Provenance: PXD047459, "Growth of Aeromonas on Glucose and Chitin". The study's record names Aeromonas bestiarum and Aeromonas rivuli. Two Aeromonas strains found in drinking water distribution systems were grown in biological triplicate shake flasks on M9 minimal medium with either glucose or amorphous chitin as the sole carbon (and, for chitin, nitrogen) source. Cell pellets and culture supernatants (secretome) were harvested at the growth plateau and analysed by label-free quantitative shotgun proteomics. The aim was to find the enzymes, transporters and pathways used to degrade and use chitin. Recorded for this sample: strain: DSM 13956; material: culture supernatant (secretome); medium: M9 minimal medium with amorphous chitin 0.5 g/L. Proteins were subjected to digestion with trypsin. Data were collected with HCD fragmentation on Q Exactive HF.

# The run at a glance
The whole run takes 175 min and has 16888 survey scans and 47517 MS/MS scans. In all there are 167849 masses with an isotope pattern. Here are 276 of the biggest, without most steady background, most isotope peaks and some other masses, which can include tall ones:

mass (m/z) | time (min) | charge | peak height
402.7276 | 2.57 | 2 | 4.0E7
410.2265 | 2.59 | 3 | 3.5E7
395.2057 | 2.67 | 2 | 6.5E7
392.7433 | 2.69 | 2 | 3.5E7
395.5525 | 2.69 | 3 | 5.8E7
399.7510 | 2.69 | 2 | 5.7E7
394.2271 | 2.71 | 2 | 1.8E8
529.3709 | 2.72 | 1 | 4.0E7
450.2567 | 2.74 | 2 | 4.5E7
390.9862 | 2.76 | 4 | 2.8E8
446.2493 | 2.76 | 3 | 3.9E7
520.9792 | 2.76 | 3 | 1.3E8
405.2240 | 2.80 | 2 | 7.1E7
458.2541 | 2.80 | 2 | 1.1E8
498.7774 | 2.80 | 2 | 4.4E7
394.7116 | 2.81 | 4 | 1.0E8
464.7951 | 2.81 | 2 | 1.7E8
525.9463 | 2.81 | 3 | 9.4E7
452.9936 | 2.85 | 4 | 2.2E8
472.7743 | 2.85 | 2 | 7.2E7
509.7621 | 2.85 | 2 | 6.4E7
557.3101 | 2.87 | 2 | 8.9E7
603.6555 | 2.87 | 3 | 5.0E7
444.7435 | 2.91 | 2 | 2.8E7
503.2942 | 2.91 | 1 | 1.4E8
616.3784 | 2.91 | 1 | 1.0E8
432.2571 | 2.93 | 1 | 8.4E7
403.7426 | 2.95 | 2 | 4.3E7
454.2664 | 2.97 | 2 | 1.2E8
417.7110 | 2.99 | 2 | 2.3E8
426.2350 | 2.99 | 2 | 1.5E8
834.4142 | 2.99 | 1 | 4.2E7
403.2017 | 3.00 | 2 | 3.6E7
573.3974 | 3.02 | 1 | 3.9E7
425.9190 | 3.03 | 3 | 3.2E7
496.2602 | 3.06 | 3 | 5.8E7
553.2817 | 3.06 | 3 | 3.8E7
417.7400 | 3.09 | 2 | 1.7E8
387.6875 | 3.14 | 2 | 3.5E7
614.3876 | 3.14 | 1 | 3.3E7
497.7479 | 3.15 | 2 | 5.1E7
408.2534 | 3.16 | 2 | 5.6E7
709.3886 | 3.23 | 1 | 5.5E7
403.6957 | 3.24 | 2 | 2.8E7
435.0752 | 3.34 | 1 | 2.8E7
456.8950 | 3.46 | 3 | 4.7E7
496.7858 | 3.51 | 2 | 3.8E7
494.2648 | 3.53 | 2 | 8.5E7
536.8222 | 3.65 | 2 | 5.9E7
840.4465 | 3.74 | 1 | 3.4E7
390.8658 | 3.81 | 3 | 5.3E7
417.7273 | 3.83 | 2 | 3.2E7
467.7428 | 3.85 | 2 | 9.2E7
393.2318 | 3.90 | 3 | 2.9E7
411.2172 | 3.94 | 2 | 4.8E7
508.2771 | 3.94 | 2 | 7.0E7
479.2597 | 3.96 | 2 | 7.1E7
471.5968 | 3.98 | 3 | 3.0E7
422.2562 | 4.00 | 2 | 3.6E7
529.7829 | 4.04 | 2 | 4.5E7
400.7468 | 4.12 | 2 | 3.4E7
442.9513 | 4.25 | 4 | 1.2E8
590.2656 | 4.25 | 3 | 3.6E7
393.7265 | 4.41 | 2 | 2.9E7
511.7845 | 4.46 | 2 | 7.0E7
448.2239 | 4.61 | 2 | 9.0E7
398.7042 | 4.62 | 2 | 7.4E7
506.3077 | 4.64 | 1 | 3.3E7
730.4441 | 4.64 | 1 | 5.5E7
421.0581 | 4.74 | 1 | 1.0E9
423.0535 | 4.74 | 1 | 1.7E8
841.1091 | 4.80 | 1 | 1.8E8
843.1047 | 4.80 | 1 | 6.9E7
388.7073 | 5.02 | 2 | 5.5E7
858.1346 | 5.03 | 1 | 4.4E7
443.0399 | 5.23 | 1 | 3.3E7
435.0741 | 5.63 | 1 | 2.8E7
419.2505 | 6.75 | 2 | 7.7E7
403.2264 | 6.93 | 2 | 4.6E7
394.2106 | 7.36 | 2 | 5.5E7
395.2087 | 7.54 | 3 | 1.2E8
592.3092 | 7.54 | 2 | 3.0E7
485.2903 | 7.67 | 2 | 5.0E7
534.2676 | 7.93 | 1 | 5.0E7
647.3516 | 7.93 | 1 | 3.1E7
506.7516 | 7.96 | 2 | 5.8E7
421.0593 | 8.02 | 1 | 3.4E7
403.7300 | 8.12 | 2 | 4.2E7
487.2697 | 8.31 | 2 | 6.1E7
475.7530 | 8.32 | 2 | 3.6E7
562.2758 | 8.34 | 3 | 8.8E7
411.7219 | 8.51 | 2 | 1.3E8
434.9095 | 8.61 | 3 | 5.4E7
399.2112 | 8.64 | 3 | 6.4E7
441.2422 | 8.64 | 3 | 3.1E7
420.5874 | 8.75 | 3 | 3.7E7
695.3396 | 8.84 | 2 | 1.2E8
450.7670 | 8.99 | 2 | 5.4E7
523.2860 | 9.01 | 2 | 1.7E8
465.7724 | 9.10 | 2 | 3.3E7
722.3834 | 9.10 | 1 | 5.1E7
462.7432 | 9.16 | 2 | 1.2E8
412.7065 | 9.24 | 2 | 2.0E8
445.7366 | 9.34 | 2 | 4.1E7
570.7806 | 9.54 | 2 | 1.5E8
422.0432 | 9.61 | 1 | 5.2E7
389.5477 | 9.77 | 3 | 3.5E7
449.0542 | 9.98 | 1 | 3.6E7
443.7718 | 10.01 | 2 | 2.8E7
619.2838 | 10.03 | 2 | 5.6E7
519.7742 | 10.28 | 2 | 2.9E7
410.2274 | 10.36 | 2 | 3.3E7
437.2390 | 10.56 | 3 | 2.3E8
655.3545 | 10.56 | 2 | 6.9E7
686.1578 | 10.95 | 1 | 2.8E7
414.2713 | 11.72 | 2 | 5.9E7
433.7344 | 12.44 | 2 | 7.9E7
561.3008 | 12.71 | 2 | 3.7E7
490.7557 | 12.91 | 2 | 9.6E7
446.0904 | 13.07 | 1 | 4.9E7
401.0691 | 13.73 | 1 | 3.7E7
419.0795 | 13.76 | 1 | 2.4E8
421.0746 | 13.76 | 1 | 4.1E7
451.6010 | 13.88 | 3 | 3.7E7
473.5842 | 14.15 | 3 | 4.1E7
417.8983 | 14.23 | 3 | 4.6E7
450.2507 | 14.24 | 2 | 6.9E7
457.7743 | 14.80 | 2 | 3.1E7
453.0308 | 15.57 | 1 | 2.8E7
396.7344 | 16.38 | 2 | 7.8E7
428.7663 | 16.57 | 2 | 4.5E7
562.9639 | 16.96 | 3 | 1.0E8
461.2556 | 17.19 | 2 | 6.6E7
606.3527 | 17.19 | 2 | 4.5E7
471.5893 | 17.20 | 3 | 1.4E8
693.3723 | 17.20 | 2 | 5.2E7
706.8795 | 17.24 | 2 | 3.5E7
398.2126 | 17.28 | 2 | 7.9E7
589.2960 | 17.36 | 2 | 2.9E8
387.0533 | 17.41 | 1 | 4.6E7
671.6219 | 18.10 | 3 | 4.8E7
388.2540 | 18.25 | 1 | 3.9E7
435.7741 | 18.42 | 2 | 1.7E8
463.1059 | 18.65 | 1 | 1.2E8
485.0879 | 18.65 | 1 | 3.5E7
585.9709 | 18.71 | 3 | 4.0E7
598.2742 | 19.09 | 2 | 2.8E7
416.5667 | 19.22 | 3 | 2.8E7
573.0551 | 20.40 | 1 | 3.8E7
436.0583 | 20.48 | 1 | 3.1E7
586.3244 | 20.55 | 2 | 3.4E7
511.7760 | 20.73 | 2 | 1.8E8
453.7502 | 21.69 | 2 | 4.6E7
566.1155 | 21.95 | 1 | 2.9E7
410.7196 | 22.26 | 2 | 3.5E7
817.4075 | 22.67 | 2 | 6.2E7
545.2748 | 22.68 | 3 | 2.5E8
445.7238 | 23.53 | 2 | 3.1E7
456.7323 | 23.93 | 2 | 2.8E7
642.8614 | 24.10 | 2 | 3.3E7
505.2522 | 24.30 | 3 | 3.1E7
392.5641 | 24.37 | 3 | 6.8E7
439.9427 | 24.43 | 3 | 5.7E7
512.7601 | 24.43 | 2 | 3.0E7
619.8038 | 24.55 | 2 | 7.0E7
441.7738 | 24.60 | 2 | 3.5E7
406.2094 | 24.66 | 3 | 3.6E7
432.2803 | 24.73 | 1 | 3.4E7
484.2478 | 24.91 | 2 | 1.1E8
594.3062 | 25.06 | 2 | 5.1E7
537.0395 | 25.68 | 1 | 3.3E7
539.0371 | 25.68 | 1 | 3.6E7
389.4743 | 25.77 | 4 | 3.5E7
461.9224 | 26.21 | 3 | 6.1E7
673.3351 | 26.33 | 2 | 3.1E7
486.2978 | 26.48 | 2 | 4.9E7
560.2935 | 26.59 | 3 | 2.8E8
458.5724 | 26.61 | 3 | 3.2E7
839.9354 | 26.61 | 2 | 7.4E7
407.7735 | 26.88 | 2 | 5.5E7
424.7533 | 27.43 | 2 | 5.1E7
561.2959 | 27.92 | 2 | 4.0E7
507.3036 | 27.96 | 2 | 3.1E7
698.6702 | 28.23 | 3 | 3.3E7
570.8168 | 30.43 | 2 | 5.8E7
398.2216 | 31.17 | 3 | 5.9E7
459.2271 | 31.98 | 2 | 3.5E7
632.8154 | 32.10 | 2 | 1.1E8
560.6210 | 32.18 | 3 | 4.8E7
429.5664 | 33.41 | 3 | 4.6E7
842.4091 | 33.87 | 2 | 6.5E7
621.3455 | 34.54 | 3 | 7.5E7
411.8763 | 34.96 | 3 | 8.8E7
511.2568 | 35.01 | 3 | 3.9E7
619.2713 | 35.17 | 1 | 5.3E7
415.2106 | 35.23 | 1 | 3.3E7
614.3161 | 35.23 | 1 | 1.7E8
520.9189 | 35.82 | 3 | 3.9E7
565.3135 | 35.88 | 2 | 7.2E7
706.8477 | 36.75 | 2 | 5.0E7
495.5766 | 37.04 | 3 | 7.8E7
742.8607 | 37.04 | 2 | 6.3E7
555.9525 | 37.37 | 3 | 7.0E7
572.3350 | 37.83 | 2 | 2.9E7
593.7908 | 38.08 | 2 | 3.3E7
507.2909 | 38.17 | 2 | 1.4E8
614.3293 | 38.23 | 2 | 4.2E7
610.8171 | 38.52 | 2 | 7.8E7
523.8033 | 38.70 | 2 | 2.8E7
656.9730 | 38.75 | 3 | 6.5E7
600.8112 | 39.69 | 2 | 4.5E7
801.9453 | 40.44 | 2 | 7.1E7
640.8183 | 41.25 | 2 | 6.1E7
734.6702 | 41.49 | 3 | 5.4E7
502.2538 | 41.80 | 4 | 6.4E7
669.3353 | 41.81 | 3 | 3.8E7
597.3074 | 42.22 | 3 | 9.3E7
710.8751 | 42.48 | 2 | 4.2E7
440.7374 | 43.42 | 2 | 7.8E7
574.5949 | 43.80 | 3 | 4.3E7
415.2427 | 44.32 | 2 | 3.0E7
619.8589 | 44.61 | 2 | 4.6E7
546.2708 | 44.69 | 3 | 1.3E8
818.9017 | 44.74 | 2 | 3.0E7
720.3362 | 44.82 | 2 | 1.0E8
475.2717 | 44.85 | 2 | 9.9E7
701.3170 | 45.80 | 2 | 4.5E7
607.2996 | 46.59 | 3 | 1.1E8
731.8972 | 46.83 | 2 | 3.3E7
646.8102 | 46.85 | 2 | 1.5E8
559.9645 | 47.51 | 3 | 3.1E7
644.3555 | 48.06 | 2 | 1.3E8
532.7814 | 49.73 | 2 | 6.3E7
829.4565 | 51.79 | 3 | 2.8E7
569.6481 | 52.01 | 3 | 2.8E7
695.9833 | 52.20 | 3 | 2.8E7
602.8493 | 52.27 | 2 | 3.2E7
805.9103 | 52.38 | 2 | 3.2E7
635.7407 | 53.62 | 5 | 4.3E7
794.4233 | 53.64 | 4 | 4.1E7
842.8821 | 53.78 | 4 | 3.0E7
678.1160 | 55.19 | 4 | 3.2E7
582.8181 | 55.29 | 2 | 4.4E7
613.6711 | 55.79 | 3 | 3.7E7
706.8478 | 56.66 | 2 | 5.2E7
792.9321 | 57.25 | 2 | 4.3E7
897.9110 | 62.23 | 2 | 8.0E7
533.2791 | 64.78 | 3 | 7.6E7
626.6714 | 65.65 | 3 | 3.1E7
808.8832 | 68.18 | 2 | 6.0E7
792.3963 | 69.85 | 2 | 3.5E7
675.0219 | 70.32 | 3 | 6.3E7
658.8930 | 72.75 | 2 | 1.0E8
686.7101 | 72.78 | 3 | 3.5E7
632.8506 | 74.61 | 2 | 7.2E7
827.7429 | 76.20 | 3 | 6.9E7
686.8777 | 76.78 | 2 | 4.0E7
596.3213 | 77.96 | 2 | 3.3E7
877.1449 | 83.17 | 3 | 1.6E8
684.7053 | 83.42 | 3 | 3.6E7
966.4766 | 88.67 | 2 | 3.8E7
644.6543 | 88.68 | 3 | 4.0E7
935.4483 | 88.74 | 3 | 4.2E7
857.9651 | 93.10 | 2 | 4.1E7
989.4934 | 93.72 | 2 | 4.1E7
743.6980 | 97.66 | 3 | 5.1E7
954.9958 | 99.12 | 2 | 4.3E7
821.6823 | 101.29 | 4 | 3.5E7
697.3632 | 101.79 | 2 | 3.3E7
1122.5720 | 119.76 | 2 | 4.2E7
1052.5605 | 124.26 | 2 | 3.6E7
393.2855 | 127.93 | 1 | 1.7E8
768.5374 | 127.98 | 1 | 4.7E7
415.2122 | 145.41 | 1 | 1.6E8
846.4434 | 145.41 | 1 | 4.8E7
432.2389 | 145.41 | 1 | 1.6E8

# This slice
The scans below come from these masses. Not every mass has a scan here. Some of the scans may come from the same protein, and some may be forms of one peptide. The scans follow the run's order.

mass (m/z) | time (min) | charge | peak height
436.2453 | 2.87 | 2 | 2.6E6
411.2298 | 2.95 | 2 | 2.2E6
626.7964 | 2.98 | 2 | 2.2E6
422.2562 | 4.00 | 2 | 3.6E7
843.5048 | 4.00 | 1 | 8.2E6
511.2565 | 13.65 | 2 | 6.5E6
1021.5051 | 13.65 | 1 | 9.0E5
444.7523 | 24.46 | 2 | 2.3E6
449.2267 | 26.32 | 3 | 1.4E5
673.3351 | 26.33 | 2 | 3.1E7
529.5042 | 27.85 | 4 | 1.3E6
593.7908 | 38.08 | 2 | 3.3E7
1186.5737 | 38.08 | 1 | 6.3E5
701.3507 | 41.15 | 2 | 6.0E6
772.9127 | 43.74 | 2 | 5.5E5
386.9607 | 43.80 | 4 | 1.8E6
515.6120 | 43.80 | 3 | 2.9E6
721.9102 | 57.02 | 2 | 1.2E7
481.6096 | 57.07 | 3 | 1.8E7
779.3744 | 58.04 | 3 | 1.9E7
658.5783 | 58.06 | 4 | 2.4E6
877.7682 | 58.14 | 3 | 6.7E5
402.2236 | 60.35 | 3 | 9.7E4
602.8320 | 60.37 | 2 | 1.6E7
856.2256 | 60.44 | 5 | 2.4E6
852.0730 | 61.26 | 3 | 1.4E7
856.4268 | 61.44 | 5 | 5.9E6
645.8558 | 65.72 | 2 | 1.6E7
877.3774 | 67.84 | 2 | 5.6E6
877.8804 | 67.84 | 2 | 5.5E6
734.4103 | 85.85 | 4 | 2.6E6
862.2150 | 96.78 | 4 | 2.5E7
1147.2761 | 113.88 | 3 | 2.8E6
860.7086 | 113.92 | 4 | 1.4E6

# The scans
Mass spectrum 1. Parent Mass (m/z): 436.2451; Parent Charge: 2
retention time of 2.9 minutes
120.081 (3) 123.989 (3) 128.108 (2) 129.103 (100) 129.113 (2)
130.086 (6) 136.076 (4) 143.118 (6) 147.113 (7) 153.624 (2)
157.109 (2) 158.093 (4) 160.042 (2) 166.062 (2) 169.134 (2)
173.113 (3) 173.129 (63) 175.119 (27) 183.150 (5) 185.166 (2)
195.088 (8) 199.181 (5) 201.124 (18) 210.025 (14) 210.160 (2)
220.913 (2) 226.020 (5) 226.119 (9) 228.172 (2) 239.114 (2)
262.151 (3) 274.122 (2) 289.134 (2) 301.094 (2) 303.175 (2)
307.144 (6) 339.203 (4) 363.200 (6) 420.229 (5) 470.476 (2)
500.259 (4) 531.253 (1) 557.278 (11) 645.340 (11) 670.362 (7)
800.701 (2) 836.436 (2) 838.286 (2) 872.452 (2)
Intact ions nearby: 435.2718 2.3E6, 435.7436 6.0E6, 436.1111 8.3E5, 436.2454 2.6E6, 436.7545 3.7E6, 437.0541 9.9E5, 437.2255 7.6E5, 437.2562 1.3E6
Annotation:
- Imm-R, 129.113
- y1-H2O, 157.109
- y1-NH3, 158.093
- a2, 173.129
- y1, 175.119
- b2, 201.124
- y2, 262.151
- y3, 363.200
- y4, 500.259
- y5, 557.278
- y6, 670.362
Putative IDs:
* SLLGHTSR via the M+1 peak, confident
Source protein: Glutamate synthase large subunit (gltB, A0ABT7Q3P2, Aeromonas bestiarum)

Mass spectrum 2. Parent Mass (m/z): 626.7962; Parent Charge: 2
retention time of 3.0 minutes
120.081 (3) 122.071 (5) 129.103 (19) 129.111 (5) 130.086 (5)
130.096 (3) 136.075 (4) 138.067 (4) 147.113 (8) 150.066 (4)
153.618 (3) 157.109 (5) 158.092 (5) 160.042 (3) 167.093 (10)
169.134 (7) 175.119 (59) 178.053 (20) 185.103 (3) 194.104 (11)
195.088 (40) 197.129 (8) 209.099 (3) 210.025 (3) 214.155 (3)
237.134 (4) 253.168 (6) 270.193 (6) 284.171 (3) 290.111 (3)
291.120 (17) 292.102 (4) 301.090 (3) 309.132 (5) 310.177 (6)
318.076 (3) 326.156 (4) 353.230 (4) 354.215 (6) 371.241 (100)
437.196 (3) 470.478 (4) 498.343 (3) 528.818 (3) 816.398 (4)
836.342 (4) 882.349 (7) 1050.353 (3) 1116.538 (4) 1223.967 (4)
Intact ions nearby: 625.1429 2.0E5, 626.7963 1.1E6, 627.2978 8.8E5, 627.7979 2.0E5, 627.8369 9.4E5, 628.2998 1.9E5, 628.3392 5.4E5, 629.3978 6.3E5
Annotation:
- y1-H2O, 157.109
- y1-NH3, 158.092
- a2, 167.093
- int(PV-CO), 169.134
- y1, 175.119
- b2, 195.088
- int(PV), 197.129
- b3-H2O, 291.120
- b3-NH3, 292.102
- b3, 309.132
- y3-H2O, 353.230
- y3-NH3, 354.215
- y3, 371.241
- b4, 437.196
- y8, 816.398
- b9, 882.349
Putative IDs:
* HGNQGMAADPVR, probable
Source protein: Glutamate synthase large subunit (gltB, A0ABT7Q3P2, Aeromonas bestiarum)

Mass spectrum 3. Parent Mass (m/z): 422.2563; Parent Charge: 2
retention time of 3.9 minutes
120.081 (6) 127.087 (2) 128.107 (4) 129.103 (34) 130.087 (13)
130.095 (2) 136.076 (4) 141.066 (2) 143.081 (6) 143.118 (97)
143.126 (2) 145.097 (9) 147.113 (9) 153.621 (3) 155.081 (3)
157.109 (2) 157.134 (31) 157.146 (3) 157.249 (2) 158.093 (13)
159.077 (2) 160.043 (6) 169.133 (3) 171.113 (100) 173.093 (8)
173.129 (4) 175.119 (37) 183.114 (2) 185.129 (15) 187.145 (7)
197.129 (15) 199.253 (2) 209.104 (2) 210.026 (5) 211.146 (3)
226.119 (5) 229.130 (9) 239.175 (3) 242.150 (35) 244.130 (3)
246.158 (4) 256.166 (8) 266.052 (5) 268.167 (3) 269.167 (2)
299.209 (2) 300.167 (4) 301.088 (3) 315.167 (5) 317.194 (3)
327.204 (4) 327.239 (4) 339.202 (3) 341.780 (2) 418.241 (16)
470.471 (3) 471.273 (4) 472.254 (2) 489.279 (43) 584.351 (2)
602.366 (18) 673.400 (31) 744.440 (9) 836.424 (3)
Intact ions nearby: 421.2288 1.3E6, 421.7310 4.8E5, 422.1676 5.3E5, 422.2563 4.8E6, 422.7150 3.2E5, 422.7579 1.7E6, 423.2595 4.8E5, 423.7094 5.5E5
Annotation:
- int(AA), 143.081
- a2, 143.118
- int(AT-CO), 145.097
- int(AT-H2O), 155.081
- y1-H2O, 157.109
- int(AL-CO), 157.134
- y1-NH3, 158.093
- b2, 171.113
- int(AT), 173.093
- y1, 175.119
- int(AL), 185.129
- int(ATA-H2O), 226.119
- y2-NH3, 229.130
- b3, 242.150
- int(ATA), 244.130
- y2, 246.158
- int(AAL), 256.166
- y3-NH3, 300.167
- int(ATAA), 315.167
- y3, 317.194
- int(AALA), 327.204
- y4, 418.241
- y5-H2O, 471.273
- y5-NH3, 472.254
- y5, 489.279
- y6-H2O, 584.351
- y6, 602.366
- y7, 673.400
- y8, 744.440
Putative IDs:
* VAALATAAR, confident
Source protein: Large ribosomal subunit protein uL18 (rplR, A0AAP4JGL8, Aeromonas bestiarum)

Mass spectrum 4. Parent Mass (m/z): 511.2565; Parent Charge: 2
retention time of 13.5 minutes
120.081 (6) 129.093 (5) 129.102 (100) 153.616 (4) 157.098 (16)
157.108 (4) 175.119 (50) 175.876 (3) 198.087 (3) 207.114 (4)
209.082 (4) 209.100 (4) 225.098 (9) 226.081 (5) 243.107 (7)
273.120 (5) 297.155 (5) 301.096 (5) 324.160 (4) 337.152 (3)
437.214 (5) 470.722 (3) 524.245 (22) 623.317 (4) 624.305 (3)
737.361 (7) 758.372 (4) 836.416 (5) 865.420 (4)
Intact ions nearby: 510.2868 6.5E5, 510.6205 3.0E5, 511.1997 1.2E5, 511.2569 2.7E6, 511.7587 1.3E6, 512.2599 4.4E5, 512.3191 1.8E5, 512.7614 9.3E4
Annotation:
- Imm-F, 120.081
- a2, 129.102
- b2, 157.098
- y1-H2O, 157.108
- y1, 175.119
- int(QN), 243.107
- y2-NH3, 273.120
- y3, 437.214
- y4, 524.245
- y5, 623.317
- y6, 737.361
- y7, 865.420
Putative IDs:
* GVQNVSFDR, confident
Source protein: Large ribosomal subunit protein uL18 (rplR, A0AAP4JGL8, Aeromonas bestiarum)

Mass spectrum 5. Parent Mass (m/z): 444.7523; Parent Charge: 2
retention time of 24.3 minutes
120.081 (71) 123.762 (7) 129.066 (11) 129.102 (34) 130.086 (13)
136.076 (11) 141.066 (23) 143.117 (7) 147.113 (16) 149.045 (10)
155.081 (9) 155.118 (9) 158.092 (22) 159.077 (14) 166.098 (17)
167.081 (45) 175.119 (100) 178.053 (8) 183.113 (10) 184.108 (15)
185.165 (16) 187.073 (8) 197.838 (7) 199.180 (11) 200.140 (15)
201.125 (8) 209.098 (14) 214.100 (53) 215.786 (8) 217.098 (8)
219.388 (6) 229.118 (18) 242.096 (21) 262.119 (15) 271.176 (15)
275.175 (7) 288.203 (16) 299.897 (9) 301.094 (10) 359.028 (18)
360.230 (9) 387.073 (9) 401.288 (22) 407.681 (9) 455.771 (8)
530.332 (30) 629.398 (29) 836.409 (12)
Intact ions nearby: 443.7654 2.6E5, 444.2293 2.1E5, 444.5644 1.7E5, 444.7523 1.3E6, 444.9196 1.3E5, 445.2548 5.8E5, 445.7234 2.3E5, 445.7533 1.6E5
Annotation:
- y1-NH3, 158.092
- y1, 175.119
- b2-H2O, 242.096
- y2-NH3, 271.176
- y2, 288.203
- y3, 401.288
- y4, 530.332
- y5, 629.398
Putative IDs:
* QMVEILR, confident
Source protein: Nucleotide-binding protein OB935_22575 (OB935_22575, A0AAP4J8H3, Aeromonas bestiarum)

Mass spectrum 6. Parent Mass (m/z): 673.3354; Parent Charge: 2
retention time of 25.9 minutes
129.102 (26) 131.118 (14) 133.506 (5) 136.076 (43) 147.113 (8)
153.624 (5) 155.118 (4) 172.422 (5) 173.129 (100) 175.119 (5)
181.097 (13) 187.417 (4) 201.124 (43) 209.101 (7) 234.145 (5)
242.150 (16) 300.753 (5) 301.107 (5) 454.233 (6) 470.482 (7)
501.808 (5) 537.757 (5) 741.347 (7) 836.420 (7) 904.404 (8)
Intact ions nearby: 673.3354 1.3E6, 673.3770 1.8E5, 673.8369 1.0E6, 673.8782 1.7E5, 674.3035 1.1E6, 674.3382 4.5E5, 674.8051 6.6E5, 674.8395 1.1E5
Annotation:
- y1-H2O, 129.102
- Imm-Y, 136.076
- y1, 147.113
- a2, 173.129
- b2, 201.124
- y2, 234.145
- int(LQ), 242.150
- y4, 454.233
- y7, 741.347
- y8, 904.404
Putative IDs:
* TVLQYGTEGYSK, confident
Source protein: Maltoporin (lamB, A0AAW9F0I5, Aeromonas caviae)

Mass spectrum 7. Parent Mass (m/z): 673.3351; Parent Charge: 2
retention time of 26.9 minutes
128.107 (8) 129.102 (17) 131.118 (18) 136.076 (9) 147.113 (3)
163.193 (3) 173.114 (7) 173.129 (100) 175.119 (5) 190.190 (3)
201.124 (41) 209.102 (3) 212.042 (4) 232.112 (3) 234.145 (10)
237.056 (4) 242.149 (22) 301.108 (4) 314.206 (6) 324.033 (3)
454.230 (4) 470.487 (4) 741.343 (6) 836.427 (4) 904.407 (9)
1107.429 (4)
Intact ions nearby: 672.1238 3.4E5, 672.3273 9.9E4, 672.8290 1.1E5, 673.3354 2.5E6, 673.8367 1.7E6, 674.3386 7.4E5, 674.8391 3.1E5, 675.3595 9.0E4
The same precursor as scan 6. The peaks in common include that scan's b2, y1, y2, y4, y7 and y8.
Annotation:
- y1-H2O, 129.102
- Imm-Y, 136.076
- y1, 147.113
- a2, 173.129
- b2, 201.124
- y2, 234.145
- int(LQ), 242.149
- b3, 314.206
- y4, 454.230
- y7, 741.343
- y8, 904.407
Putative IDs:
* TVLQYGTEGYSK, confident
Source protein: Maltoporin (lamB, A0AAW9F0I5, Aeromonas caviae)

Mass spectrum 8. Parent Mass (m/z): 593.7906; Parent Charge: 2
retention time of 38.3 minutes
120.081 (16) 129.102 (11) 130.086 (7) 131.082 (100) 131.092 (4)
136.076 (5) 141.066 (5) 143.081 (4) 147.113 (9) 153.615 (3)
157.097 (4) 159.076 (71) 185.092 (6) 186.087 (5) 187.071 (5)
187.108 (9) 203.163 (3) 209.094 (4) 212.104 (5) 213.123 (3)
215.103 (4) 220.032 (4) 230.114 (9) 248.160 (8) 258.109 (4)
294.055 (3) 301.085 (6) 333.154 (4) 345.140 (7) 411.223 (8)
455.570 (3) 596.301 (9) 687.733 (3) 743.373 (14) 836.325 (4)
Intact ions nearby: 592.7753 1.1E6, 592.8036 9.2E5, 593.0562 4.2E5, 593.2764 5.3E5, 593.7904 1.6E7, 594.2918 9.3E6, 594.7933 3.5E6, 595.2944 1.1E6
Annotation:
- Imm-F, 120.081
- y1-H2O, 129.102
- y1-NH3, 130.086
- a2, 131.082
- Imm-Y, 136.076
- b2-H2O, 141.066
- int(AA), 143.081
- y1, 147.113
- b2, 159.076
- int(GQ), 186.087
- int(AD), 187.071
- int(DV-CO), 187.108
- b3-H2O, 212.104
- int(DV), 215.103
- b3, 230.114
- y2, 248.160
- int(AAD), 258.109
- int(FGQ), 333.154
- b4, 345.140
- y3, 411.223
- y5, 596.301
- y6, 743.373
Putative IDs:
* SAADVFGQYTK, confident
Source protein: Maltoporin (lamB, A0AAW9F0I5, Aeromonas caviae)

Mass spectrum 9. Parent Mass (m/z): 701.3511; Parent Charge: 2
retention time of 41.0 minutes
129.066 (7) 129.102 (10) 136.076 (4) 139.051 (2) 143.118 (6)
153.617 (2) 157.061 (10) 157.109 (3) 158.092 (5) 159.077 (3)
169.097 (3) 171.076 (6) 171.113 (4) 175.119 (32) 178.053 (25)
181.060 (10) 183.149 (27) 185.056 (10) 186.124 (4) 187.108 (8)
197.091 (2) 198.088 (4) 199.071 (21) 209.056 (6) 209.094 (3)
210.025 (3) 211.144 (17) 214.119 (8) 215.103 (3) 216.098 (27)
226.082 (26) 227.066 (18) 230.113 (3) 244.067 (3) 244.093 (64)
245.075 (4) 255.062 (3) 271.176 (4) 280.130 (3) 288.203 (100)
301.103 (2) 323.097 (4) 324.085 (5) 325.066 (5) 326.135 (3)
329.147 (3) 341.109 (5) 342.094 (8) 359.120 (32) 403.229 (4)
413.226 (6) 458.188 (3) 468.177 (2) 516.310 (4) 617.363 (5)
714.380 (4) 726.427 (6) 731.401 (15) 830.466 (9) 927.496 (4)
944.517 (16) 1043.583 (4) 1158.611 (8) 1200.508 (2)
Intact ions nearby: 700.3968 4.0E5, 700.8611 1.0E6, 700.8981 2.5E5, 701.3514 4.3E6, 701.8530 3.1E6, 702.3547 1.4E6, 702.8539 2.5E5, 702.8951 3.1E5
Annotation:
- y1-H2O, 157.109
- y1-NH3, 158.092
- y1, 175.119
- int(VN-CO), 186.124
- int(DV-CO), 187.108
- int(VN), 214.119
- int(DV), 215.103
- a2, 216.098
- b2-H2O, 226.082
- b2-NH3, 227.066
- b2, 244.093
- int(ED), 245.075
- y2-NH3, 271.176
- y2, 288.203
- int(DVN), 329.147
- b3-H2O, 341.109
- b3-NH3, 342.094
- b3, 359.120
- y3, 403.229
- b4, 458.188
- y4, 516.310
- y5, 617.363
- y6-NH3, 714.380
- y6, 731.401
- y7, 830.466
- y8-NH3, 927.496
- y8, 944.517
- y9, 1043.583
- y10, 1158.611
Putative IDs:
* NEDVNVNTLDLR, confident
Source protein: Maltoporin (lamB, A0AAW9F0I5, Aeromonas caviae)

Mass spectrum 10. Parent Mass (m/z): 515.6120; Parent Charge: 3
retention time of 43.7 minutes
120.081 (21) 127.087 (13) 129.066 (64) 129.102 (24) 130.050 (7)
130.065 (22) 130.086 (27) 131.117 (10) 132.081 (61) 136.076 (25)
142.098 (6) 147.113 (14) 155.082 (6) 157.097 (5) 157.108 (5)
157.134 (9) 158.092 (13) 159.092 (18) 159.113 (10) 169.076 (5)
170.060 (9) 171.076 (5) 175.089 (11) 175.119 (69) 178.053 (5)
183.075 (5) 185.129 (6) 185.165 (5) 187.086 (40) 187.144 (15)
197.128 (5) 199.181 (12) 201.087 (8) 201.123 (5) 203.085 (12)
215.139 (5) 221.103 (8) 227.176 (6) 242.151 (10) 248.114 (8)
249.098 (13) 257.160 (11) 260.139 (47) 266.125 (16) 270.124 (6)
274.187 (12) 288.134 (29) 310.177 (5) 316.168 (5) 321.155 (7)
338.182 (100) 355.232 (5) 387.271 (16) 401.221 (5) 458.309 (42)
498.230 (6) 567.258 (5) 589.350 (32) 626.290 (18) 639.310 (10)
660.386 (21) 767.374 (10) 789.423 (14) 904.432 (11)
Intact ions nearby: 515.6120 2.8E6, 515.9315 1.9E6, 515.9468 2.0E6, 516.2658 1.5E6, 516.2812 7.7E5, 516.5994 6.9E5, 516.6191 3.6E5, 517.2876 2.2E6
Annotation:
- y1-H2O, 157.108
- y1-NH3, 158.092
- y1, 175.119
- y2-NH3, 257.160
- y2, 274.187
- int(MAL), 316.168
- y3, 387.271
- y4, 458.309
- b4-NH3, 498.230
- y5, 589.350
- y6, 660.386
- y7, 789.423
Putative IDs:
* KRDDLQEAMALVR, confident
Source protein: Nucleotide-binding protein OB935_22575 (OB935_22575, A0AAP4J8H3, Aeromonas bestiarum)

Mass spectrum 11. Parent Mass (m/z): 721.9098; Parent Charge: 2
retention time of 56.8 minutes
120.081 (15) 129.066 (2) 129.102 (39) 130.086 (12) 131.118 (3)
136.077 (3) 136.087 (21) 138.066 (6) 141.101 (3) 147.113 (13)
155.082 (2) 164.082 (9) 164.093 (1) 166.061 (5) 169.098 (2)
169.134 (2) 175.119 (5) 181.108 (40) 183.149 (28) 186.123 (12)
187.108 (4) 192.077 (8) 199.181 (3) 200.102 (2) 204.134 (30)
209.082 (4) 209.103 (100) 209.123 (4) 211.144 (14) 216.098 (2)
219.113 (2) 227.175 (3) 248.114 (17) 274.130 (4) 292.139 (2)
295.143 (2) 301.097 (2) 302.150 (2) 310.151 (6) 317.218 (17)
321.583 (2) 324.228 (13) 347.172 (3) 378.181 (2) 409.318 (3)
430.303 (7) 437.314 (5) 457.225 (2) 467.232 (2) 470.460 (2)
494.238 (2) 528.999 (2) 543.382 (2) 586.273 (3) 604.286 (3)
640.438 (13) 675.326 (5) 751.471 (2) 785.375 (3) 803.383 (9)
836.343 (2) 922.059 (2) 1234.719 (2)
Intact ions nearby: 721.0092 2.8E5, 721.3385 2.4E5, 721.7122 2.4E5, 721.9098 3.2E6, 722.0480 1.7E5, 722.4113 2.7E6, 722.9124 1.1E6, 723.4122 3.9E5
Annotation:
- Imm-F, 120.081
- y1-H2O, 129.102
- y1-NH3, 130.086
- y1, 147.113
- a2, 181.108
- int(PI-CO), 183.149
- y2-H2O, 186.123
- y2-NH3, 187.108
- int(IL-CO), 199.181
- int(AQ), 200.102
- y2, 204.134
- b2, 209.103
- int(PI), 211.144
- int(FA), 219.113
- int(IL), 227.175
- b3-H2O, 292.139
- int(FF), 295.143
- b3, 310.151
- y3, 317.218
- int(PIL), 324.228
- int(FAQ), 347.172
- y4, 430.303
- int(PILL), 437.314
- int(ATFF), 467.232
- int(FFAQ), 494.238
- y5, 543.382
- b5-H2O, 586.273
- b5, 604.286
- y6, 640.438
- b6, 675.326
- y7-NH3, 751.471
- b7-H2O, 785.375
- b7, 803.383
- y11, 1234.719
Putative IDs:
* HATFFAQPILLGK, confident
Source protein: Malate dehydrogenase (mdh, H9XW94, Aeromonas bestiarum)

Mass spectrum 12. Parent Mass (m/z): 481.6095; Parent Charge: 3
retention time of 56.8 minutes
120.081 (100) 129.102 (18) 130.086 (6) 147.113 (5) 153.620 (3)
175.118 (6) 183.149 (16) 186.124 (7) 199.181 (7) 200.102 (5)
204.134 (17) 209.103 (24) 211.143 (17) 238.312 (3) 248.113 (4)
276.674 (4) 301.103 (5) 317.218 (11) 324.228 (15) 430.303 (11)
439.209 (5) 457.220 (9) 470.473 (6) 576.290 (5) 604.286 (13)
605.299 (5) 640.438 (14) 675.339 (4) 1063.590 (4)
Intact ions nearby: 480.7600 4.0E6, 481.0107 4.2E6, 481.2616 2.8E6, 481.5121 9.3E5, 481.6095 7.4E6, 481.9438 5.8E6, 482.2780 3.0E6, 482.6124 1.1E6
The same neutral mass as scan 11, at another charge and at about the same time. Shared peaks include that scan's b2, b5, y1, y2, y3, y4 and y6.
Annotation:
- Imm-F, 120.081
- y1-H2O, 129.102
- y1-NH3, 130.086
- y1, 147.113
- int(PI-CO), 183.149
- y2-H2O, 186.124
- int(AQ), 200.102
- y2, 204.134
- b2, 209.103
- int(PI), 211.143
- y3, 317.218
- int(PIL), 324.228
- y4, 430.303
- b4-H2O, 439.209
- b4, 457.220
- a5, 576.290
- b5, 604.286
- y6, 640.438
Putative IDs:
* HATFFAQPILLGK, confident
Source protein: Malate dehydrogenase (mdh, H9XW94, Aeromonas bestiarum)

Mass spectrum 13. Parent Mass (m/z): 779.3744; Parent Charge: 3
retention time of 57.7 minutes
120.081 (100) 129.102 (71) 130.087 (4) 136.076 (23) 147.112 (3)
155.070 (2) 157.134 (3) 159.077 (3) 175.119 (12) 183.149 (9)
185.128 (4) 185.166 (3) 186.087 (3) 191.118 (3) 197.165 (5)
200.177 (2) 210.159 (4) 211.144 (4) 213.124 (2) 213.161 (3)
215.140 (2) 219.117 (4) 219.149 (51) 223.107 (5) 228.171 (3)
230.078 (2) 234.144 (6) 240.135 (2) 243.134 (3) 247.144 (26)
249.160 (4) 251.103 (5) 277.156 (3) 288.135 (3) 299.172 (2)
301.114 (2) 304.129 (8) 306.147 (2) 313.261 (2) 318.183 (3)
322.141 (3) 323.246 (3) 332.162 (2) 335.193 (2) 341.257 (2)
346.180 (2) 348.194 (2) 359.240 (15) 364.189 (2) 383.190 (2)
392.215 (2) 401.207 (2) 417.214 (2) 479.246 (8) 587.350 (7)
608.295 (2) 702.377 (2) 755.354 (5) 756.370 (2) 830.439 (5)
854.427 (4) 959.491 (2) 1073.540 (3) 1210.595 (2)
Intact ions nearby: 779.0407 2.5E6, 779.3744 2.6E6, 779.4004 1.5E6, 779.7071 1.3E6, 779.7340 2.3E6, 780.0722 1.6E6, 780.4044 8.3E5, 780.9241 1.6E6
Annotation:
- Imm-F, 120.081
- y1-H2O, 129.102
- y1-NH3, 130.087
- Imm-Y, 136.076
- y1, 147.112
- int(LA-CO), 157.134
- int(AS), 159.077
- int(LA), 185.128
- int(AN), 186.087
- int(KV-CO), 200.177
- a2, 219.149
- int(SY-CO), 223.107
- int(KV), 228.171
- int(ND), 230.078
- y2, 234.144
- b2, 247.144
- int(YL-CO), 249.160
- int(SY), 251.103
- int(YL), 277.156
- int(FAS-H2O), 288.135
- int(LAN), 299.172
- int(AND), 301.114
- int(ASY-H2O), 304.129
- int(FAS), 306.147
- b3, 318.183
- int(ASY), 322.141
- y3, 335.193
- int(YLA), 348.194
- int(SYL), 364.189
- y4, 392.215
- y5, 479.246
- y6, 608.295
- y7, 755.354
- y8, 854.427
Putative IDs:
* VFASYLANDEDQKVFESGTSK via the M+1 peak, confident
Source protein: Maltoporin (lamB, A0AAW9F0I5, Aeromonas caviae)

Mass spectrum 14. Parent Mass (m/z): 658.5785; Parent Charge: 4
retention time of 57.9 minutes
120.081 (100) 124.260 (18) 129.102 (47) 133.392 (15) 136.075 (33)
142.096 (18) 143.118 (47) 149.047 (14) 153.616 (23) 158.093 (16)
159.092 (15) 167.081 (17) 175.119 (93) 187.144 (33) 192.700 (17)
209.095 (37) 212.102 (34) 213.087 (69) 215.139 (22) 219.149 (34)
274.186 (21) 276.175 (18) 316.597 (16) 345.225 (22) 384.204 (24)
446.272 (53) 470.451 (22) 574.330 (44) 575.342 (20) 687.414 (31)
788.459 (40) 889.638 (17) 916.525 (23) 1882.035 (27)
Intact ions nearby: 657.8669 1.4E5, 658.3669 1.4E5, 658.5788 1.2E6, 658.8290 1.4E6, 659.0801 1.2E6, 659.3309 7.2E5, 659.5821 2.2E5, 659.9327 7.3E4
Annotation:
- Imm-F, 120.081
- Imm-Y, 136.075
- y1-NH3, 158.093
- y1, 175.119
- int(TL-CO), 187.144
- int(NP), 212.102
- int(PD), 213.087
- int(TL), 215.139
- a2, 219.149
- y2, 274.186
- y3, 345.225
- b3, 384.204
- y4, 446.272
- y5, 574.330
- y6, 687.414
- y7, 788.459
- y8, 916.525
Putative IDs:
* FVHGGEYHTYNPDVVQTLQTAVR, probable
Source protein: Glutamate synthase large subunit (gltB, A0ABT7Q3P2, Aeromonas bestiarum)

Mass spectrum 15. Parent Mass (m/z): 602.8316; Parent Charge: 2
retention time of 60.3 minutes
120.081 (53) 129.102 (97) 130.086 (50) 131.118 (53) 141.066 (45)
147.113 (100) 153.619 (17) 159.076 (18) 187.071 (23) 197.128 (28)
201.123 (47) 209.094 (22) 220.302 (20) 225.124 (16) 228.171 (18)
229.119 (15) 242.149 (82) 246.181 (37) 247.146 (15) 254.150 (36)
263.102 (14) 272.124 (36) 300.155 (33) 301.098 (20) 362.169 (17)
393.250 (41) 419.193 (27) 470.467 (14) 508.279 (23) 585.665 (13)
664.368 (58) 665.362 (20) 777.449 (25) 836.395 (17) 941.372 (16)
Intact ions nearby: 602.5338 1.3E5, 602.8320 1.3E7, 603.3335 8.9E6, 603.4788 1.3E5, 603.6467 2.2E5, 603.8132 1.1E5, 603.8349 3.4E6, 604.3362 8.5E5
Annotation:
- Imm-F, 120.081
- y1-H2O, 129.102
- y1-NH3, 130.086
- y1, 147.113
- a2, 159.076
- b2, 187.071
- y2-H2O, 228.171
- y2, 246.181
- int(GVD), 272.124
- b3, 300.155
- int(VDF), 362.169
- y3, 393.250
- int(GVDF), 419.193
- y4, 508.279
- y6, 664.368
- y7, 777.449
Putative IDs:
* ADIQLGVDFVK, confident
Source protein: Malate dehydrogenase (mdh, H9XW94, Aeromonas bestiarum)

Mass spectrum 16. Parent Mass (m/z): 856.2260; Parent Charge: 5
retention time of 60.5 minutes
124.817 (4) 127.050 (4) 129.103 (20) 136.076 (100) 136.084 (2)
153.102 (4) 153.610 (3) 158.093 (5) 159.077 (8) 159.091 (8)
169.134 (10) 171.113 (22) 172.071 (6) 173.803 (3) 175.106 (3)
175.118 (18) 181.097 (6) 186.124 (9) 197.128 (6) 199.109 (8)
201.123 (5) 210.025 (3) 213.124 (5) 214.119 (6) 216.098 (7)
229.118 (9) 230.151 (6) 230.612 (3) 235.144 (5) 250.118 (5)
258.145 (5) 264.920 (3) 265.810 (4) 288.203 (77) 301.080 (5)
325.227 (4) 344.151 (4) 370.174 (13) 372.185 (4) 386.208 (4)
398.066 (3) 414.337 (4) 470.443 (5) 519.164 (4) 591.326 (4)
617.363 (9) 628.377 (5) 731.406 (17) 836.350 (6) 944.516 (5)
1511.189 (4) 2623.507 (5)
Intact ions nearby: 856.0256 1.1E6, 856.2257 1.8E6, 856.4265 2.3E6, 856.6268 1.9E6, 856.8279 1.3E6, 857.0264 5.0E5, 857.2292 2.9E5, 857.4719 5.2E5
Annotation:
- Imm-Y, 136.076
- y1-NH3, 158.093
- b2, 159.077
- int(PV-CO), 169.134
- int(PT-CO), 171.113
- int(GN), 172.071
- y1, 175.118
- int(PT-H2O), 181.097
- int(VN-CO), 186.124
- int(PV), 197.128
- int(PT), 199.109
- int(LD-CO), 201.123
- int(VN), 214.119
- int(NT), 216.098
- int(LD), 229.118
- a3, 230.151
- b3, 258.145
- y2, 288.203
- int(GNPT), 370.174
- b4, 372.185
- y3-NH3, 386.208
- y5, 617.363
- b6, 628.377
- y6, 731.406
- y8, 944.516
- y27-NH3++, 1511.189
Putative IDs:
* TGVNKKPVLDAN(+0.98)GNPTGNYVEDPTYTKNEDVNVNTLDLR via the M+1 peak, unlikely
* TGVNKKPVLDANGNPTGN(+0.98)YVEDPTYTKNEDVNVNTLDLR via the M+1 peak, unlikely
* TGVNKKPVLDANGNPTGNYVEDPTYTKN(+0.98)EDVNVNTLDLR via the M+1 peak, unlikely
* TGVNKKPVLDANGN(+0.98)PTGNYVEDPTYTKNEDVNVNTLDLR via the M+1 peak, unlikely
Source protein: Maltoporin (lamB, A0AAW9F0I5, Aeromonas caviae), if the peptide is right

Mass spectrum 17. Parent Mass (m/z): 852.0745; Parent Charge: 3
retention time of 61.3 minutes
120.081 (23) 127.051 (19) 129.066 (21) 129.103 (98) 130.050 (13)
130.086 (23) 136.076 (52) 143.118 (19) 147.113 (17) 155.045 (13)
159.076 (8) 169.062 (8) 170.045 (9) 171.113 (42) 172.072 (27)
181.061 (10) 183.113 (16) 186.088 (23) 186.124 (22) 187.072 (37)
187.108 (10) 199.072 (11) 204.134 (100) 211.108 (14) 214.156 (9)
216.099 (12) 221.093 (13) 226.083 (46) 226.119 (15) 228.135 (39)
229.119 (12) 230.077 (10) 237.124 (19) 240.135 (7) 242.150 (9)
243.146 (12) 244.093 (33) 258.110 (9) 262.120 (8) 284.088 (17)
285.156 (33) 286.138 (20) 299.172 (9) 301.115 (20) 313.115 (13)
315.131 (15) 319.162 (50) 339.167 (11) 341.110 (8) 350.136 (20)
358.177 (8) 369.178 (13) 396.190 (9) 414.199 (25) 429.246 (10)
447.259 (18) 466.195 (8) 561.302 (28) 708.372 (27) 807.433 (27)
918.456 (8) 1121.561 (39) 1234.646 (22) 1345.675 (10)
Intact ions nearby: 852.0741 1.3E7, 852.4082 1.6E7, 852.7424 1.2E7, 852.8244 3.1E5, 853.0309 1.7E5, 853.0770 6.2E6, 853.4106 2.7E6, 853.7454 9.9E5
Annotation:
- Imm-F, 120.081
- y1-H2O, 129.103
- y1-NH3, 130.086
- Imm-Y, 136.076
- a2, 143.118
- y1, 147.113
- int(GE-CO), 159.076
- int(GE-H2O), 169.062
- b2, 171.113
- int(GN), 172.072
- int(GQ), 186.088
- y2-H2O, 186.124
- int(GE), 187.072
- y2-NH3, 187.108
- y2, 204.134
- int(EV-H2O), 211.108
- int(QL-CO), 214.156
- int(NE-CO), 216.099
- int(YG), 221.093
- int(NE-H2O), 226.083
- int(VQ), 228.135
- int(EV), 229.119
- int(ND), 230.077
- int(QL), 242.150
- int(NK), 243.146
- int(NE), 244.093
- int(QE), 258.110
- int(FN), 262.120
- b3, 285.156
- int(GEV), 286.138
- int(QLG), 299.172
- int(GNE), 301.115
- int(GQE), 315.131
- y3, 319.162
- int(YGE), 350.136
- b4-H2O, 396.190
- b4, 414.199
- y4-H2O, 429.246
- y4, 447.259
- y5, 561.302
- y6, 708.372
- y7, 807.433
- y10, 1121.561
- y11, 1234.646
- y12-NH3, 1345.675
Putative IDs:
* LGNENDTYGEVQLGQEVFNKDGK, confident
Source protein: Maltoporin (lamB, A0AAW9F0I5, Aeromonas caviae)

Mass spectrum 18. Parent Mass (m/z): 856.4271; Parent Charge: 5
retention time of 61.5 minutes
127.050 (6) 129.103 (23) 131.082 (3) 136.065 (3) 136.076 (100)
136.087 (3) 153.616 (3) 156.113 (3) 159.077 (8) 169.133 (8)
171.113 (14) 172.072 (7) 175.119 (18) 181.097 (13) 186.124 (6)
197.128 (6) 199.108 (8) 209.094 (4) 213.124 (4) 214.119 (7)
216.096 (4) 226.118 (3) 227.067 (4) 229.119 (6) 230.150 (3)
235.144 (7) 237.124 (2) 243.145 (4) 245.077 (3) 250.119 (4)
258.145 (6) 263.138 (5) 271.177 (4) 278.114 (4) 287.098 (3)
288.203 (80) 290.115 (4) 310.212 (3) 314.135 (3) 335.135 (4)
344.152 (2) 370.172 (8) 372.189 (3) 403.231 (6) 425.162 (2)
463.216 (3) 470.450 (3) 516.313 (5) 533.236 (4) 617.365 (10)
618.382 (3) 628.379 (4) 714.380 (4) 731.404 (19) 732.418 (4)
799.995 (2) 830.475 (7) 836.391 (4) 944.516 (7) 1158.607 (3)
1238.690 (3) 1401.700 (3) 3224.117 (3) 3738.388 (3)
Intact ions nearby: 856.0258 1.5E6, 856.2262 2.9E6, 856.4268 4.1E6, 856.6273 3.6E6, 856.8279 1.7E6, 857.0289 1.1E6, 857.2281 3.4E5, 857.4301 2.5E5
Annotation:
- a2, 131.082
- Imm-Y, 136.076
- b2, 159.077
- int(PV-CO), 169.133
- int(PT-CO), 171.113
- int(GN), 172.072
- y1, 175.119
- int(PT-H2O), 181.097
- int(VN-CO), 186.124
- int(PV), 197.128
- int(PT), 199.108
- int(VN), 214.119
- int(NT), 216.096
- int(ED-H2O), 227.067
- int(LD), 229.119
- a3, 230.150
- int(YV-CO), 235.144
- int(NK), 243.145
- int(ED), 245.077
- int(NY-CO), 250.119
- b3, 258.145
- int(YV), 263.138
- y2-NH3, 271.177
- int(NY), 278.114
- int(N(+0.98)GN), 287.098
- y2, 288.203
- int(PVL), 310.212
- int(DPT), 314.135
- int(GNY), 335.135
- int(GNPT), 370.172
- b4, 372.189
- y3, 403.231
- y4, 516.313
- int(PTGNY), 533.236
- y5, 617.365
- b6, 628.379
- y6-NH3, 714.380
- y6, 731.404
- y7, 830.475
- y8, 944.516
- y10, 1158.607
- y12, 1401.700
Putative IDs:
* TGVNKKPVLDAN(+0.98)GNPTGNYVEDPTYTKNEDVNVNTLDLR via the M+2 peak, likely
Source protein: Maltoporin (lamB, A0AAW9F0I5, Aeromonas caviae), if the peptide is right

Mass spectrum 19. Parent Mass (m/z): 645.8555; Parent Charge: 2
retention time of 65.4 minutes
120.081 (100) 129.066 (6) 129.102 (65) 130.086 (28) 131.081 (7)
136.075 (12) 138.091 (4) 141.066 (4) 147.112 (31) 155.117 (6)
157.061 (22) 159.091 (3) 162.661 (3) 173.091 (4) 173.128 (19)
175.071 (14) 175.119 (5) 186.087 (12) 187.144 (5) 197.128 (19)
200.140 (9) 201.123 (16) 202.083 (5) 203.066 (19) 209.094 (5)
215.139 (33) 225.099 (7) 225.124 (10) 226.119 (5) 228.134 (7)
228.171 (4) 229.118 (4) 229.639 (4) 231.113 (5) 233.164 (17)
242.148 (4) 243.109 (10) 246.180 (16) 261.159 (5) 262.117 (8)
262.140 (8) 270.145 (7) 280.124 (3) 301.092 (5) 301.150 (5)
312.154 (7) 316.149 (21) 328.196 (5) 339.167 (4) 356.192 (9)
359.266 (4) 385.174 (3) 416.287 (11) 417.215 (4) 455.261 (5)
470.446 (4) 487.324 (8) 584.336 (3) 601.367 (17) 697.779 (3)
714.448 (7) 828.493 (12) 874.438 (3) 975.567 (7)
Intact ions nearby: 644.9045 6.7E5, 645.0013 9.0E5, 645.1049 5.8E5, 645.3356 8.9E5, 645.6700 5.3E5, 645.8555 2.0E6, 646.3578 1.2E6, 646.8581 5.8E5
Annotation:
- Imm-F, 120.081
- int(AG), 129.066
- y1-H2O, 129.102
- y1-NH3, 130.086
- y1, 147.112
- a2, 175.071
- int(NA), 186.087
- int(NI-CO), 200.140
- int(DL-CO), 201.123
- b2, 203.066
- int(NI), 228.134
- y2-H2O, 228.171
- int(DL), 229.118
- int(LF-CO), 233.164
- int(AGI), 242.148
- int(NAG), 243.109
- y2, 246.180
- int(LF), 261.159
- int(FN), 262.117
- b3, 316.149
- int(INAG), 356.192
- y3, 359.266
- y4, 416.287
- y5, 487.324
- y6-NH3, 584.336
- y6, 601.367
- y7, 714.448
- y8, 828.493
- y9, 975.567
Putative IDs:
* SDLFNINAGIVK, confident
Source protein: Malate dehydrogenase (mdh, H9XW94, Aeromonas bestiarum)

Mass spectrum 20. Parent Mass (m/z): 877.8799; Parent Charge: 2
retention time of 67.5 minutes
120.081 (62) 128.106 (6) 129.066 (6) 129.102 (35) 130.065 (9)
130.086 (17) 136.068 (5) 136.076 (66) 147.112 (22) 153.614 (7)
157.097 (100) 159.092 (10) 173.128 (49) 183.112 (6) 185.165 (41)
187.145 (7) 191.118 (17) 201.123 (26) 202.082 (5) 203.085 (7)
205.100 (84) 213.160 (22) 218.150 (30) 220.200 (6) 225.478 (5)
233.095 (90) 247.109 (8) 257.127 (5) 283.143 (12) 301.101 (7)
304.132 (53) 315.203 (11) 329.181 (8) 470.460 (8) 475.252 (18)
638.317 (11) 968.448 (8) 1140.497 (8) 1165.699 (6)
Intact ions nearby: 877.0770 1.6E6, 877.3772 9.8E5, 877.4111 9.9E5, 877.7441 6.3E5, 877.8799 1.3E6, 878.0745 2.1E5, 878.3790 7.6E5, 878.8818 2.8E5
Annotation:
- Imm-F, 120.081
- int(GA), 129.066
- y1-H2O, 129.102
- y1-NH3, 130.086
- Imm-Y, 136.076
- y1, 147.112
- Imm-W, 159.092
- y2-NH3, 201.123
- int(MA), 203.085
- a2, 205.100
- y2, 218.150
- b2, 233.095
- b3, 304.132
- y3-H2O, 329.181
- y5, 475.252
- y6, 638.317
- y9, 968.448
- y11, 1140.497
Putative IDs:
* TMAFYGDGSWYGAEAK via the M+1 peak, confident
Source protein: Maltoporin (lamB, A0AAW9F0I5, Aeromonas caviae)

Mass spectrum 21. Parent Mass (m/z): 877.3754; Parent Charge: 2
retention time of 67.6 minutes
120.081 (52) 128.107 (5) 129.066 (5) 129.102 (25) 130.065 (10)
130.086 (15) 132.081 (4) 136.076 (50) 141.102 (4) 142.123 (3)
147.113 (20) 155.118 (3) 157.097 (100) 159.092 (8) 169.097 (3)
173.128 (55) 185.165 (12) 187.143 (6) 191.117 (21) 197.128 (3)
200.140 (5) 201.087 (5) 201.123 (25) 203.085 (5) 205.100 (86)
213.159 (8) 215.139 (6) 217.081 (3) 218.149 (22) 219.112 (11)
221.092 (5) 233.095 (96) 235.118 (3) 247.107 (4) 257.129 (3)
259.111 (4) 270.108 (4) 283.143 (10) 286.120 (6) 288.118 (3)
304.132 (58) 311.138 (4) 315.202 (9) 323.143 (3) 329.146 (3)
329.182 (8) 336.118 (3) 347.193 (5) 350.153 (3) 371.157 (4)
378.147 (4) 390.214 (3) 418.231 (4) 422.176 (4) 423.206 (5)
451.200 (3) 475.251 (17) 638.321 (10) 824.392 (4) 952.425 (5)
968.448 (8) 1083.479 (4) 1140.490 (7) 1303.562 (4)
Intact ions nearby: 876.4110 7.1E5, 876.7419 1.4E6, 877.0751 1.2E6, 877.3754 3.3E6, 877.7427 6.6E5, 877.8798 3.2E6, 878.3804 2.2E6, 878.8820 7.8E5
Annotation:
- Imm-F, 120.081
- int(GA), 129.066
- y1-H2O, 129.102
- y1-NH3, 130.086
- Imm-Y, 136.076
- y1, 147.113
- Imm-W, 159.092
- int(AF-CO), 191.117
- y2-H2O, 200.140
- int(AE), 201.087
- y2-NH3, 201.123
- int(MA), 203.085
- a2, 205.100
- y2, 218.149
- int(AF), 219.112
- int(YG), 221.092
- b2, 233.095
- int(FY-CO), 283.143
- b3-H2O, 286.120
- b3, 304.132
- int(FY), 311.138
- int(GAEA), 329.146
- y3-H2O, 329.182
- int(YGD), 336.118
- y3, 347.193
- int(MAF), 350.153
- y4, 418.231
- a4, 423.206
- b4, 451.200
- y5, 475.251
- y6, 638.321
- y7, 824.392
- y9, 968.448
- y10, 1083.479
- y11, 1140.490
- y12, 1303.562
Putative IDs:
* TMAFYGDGSWYGAEAK, probable
Source protein: Maltoporin (lamB, A0AAW9F0I5, Aeromonas caviae)

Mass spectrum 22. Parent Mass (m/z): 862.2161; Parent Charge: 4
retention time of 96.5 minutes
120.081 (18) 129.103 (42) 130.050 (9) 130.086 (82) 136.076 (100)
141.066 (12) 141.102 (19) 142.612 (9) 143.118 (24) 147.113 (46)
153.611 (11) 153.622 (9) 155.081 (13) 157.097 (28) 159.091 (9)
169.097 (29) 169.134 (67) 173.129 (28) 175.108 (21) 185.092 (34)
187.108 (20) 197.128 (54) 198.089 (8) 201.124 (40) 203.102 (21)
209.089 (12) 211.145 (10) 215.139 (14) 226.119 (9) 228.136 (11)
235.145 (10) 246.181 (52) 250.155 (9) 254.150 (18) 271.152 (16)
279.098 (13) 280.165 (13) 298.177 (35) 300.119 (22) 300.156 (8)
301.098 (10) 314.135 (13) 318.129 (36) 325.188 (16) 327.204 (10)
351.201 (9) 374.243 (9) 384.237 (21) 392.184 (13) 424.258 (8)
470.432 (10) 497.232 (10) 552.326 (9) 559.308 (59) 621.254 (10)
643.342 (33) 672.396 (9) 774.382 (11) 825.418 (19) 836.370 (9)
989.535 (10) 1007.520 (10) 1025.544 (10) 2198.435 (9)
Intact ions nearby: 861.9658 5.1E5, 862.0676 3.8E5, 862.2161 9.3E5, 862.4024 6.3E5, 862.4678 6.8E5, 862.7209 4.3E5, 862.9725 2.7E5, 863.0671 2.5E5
Annotation:
- y1-H2O, 129.103
- y1-NH3, 130.086
- Imm-Y, 136.076
- y1, 147.113
- int(PAG), 226.119
- int(GVA), 228.136
- y2, 246.181
- int(PGV), 254.150
- b2, 271.152
- int(PVT-H2O), 280.165
- int(PVT), 298.177
- int(DIA), 300.156
- int(PTD), 314.135
- int(PGVA), 325.188
- int(GVAV), 327.204
- b3, 384.237
- int(LYD), 392.184
- int(PGVAV), 424.258
- b5, 552.326
- y5, 559.308
- y6, 672.396
- b8, 825.418
- b10-H2O, 1007.520
- b10, 1025.544
Putative IDs:
* NRLPAGSELSLYDIAPVTPGVAVDLSHIPTDVK via the M+1 peak, probable
Source protein: Malate dehydrogenase (mdh, H9XW94, Aeromonas bestiarum)

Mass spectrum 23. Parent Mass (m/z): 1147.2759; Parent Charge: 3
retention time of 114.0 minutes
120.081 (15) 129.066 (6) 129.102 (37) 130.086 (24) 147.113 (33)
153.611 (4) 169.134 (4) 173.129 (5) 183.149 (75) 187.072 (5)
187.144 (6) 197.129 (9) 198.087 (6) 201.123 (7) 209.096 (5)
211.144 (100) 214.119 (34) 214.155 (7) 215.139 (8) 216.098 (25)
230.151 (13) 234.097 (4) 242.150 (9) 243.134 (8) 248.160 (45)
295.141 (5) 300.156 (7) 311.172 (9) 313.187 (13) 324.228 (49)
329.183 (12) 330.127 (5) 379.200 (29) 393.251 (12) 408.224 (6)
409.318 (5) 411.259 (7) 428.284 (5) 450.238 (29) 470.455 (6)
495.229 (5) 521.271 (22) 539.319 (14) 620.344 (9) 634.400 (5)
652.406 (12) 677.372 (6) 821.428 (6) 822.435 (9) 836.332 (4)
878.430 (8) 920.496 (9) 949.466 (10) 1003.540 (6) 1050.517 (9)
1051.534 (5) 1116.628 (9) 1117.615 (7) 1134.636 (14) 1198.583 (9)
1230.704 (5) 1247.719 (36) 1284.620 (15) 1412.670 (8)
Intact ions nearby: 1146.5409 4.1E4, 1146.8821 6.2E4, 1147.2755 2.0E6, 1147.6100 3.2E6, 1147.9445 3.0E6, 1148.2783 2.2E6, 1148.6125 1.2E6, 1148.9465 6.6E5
Annotation:
- Imm-F, 120.081
- int(GA), 129.066
- y1-H2O, 129.102
- y1-NH3, 130.086
- y1, 147.113
- int(VT-CO), 173.129
- int(LP-CO), 183.149
- int(EG), 187.072
- int(TI-CO), 187.144
- int(TI-H2O), 197.129
- int(SQ-H2O), 198.087
- int(VT), 201.123
- int(LP), 211.144
- b2, 214.119
- int(QI-CO), 214.155
- int(TI), 215.139
- int(SQ), 216.098
- y2-H2O, 230.151
- int(QI), 242.150
- int(IE), 243.134
- y2, 248.160
- int(IEG), 300.156
- int(LSQ-H2O), 311.172
- b3, 313.187
- int(ILP), 324.228
- int(LSQ), 329.183
- int(AEE), 330.127
- y3, 379.200
- int(PLLS), 411.259
- y4, 450.238
- y5, 521.271
- int(PLLSQ), 539.319
- y6, 620.344
- int(PLLSQI), 652.406
- b7, 677.372
- b9, 821.428
- y8, 878.430
- b10, 920.496
- y9, 949.466
- b11-H2O, 1003.540
- y10, 1050.517
- b12-H2O, 1116.628
- b12, 1134.636
- b13, 1247.719
- y12, 1284.620
- y14, 1412.670
Putative IDs:
* VNVIGGHSGVTILPLLSQIEGASFTAEEVAAMTK, confident
Source protein: Malate dehydrogenase (mdh, H9XW94, Aeromonas bestiarum)

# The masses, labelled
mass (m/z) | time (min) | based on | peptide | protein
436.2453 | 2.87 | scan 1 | SLLGHTSR via the M+1 peak | gltB
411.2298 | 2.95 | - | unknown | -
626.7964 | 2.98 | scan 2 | HGNQGMAADPVR | gltB
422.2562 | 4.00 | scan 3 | VAALATAAR | rplR
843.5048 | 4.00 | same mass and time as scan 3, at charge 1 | VAALATAAR | rplR
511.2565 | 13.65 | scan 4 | GVQNVSFDR | rplR
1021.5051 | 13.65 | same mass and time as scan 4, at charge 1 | GVQNVSFDR | rplR
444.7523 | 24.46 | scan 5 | QMVEILR | Nucleotide-binding protein OB935_22575 (A0AAP4J8H3)
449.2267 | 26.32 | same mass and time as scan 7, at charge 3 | TVLQYGTEGYSK | lamB
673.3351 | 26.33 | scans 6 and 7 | TVLQYGTEGYSK | lamB
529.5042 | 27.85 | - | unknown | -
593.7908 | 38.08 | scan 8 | SAADVFGQYTK | lamB
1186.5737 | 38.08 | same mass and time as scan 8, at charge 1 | SAADVFGQYTK | lamB
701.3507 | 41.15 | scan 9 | NEDVNVNTLDLR | lamB
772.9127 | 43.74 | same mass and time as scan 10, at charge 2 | KRDDLQEAMALVR | Nucleotide-binding protein OB935_22575 (A0AAP4J8H3)
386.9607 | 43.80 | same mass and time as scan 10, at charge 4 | KRDDLQEAMALVR | Nucleotide-binding protein OB935_22575 (A0AAP4J8H3)
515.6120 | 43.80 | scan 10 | KRDDLQEAMALVR | Nucleotide-binding protein OB935_22575 (A0AAP4J8H3)
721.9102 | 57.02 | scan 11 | HATFFAQPILLGK | mdh
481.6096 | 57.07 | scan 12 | HATFFAQPILLGK | mdh
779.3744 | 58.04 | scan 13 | VFASYLANDEDQKVFESGTSK via the M+1 peak | lamB
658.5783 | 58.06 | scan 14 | FVHGGEYHTYNPDVVQTLQTAVR | gltB
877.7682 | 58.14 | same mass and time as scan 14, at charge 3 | FVHGGEYHTYNPDVVQTLQTAVR | gltB
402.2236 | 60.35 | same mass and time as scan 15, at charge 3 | ADIQLGVDFVK | mdh
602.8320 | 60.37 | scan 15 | ADIQLGVDFVK | mdh
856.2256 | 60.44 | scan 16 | TGVNKKPVLDAN(+0.98)GNPTGNYVEDPTYTKNEDVNVNTLDLR via the M+1 peak (only a guess) | lamB, if the peptide is right
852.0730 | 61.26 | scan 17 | LGNENDTYGEVQLGQEVFNKDGK | lamB
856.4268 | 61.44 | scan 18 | TGVNKKPVLDAN(+0.98)GNPTGNYVEDPTYTKNEDVNVNTLDLR via the M+2 peak (uncertain) | lamB, if the peptide is right
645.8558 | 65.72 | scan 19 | SDLFNINAGIVK | mdh
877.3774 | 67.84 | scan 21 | TMAFYGDGSWYGAEAK | lamB
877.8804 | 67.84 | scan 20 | TMAFYGDGSWYGAEAK via the M+1 peak | lamB
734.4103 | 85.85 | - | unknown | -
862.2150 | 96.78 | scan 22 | NRLPAGSELSLYDIAPVTPGVAVDLSHIPTDVK via the M+1 peak | mdh
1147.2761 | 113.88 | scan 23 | VNVIGGHSGVTILPLLSQIEGASFTAEEVAAMTK | mdh
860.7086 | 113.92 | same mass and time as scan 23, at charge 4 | VNVIGGHSGVTILPLLSQIEGASFTAEEVAAMTK | mdh

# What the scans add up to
- Scans 1, 2 and 14: 3 peptides of Glutamate synthase large subunit (gltB, A0ABT7Q3P2, Aeromonas bestiarum). These scans cover residues 785-807, 1255-1266 and 1468-1475 of its 1485 residues.
- Scans 3 and 4: 2 peptides of Large ribosomal subunit protein uL18 (rplR, A0AAP4JGL8, Aeromonas bestiarum). These scans cover residues 86-94 and 103-111 of its 117 residues.
- Scans 5 and 10: 2 peptides of Nucleotide-binding protein OB935_22575 (OB935_22575, A0AAP4J8H3, Aeromonas bestiarum). These scans cover residues 58-64 and 133-145 of its 160 residues.
- Scans 6, 7, 8, 9, 13, 17, 20 and 21: 6 peptides of Maltoporin (lamB, A0AAW9F0I5, Aeromonas caviae). These scans cover residues 53-75, 183-193, 221-232, 288-315 and 421-441 of its 454 residues. Scans 16 and 18 may belong here too.
- Scans 11, 12, 15, 19, 22 and 23: 5 peptides of Malate dehydrogenase (mdh, H9XW94, Aeromonas bestiarum). These scans cover residues 22-54, 88-99, 171-204, 260-272 and 301-311 of its 311 residues.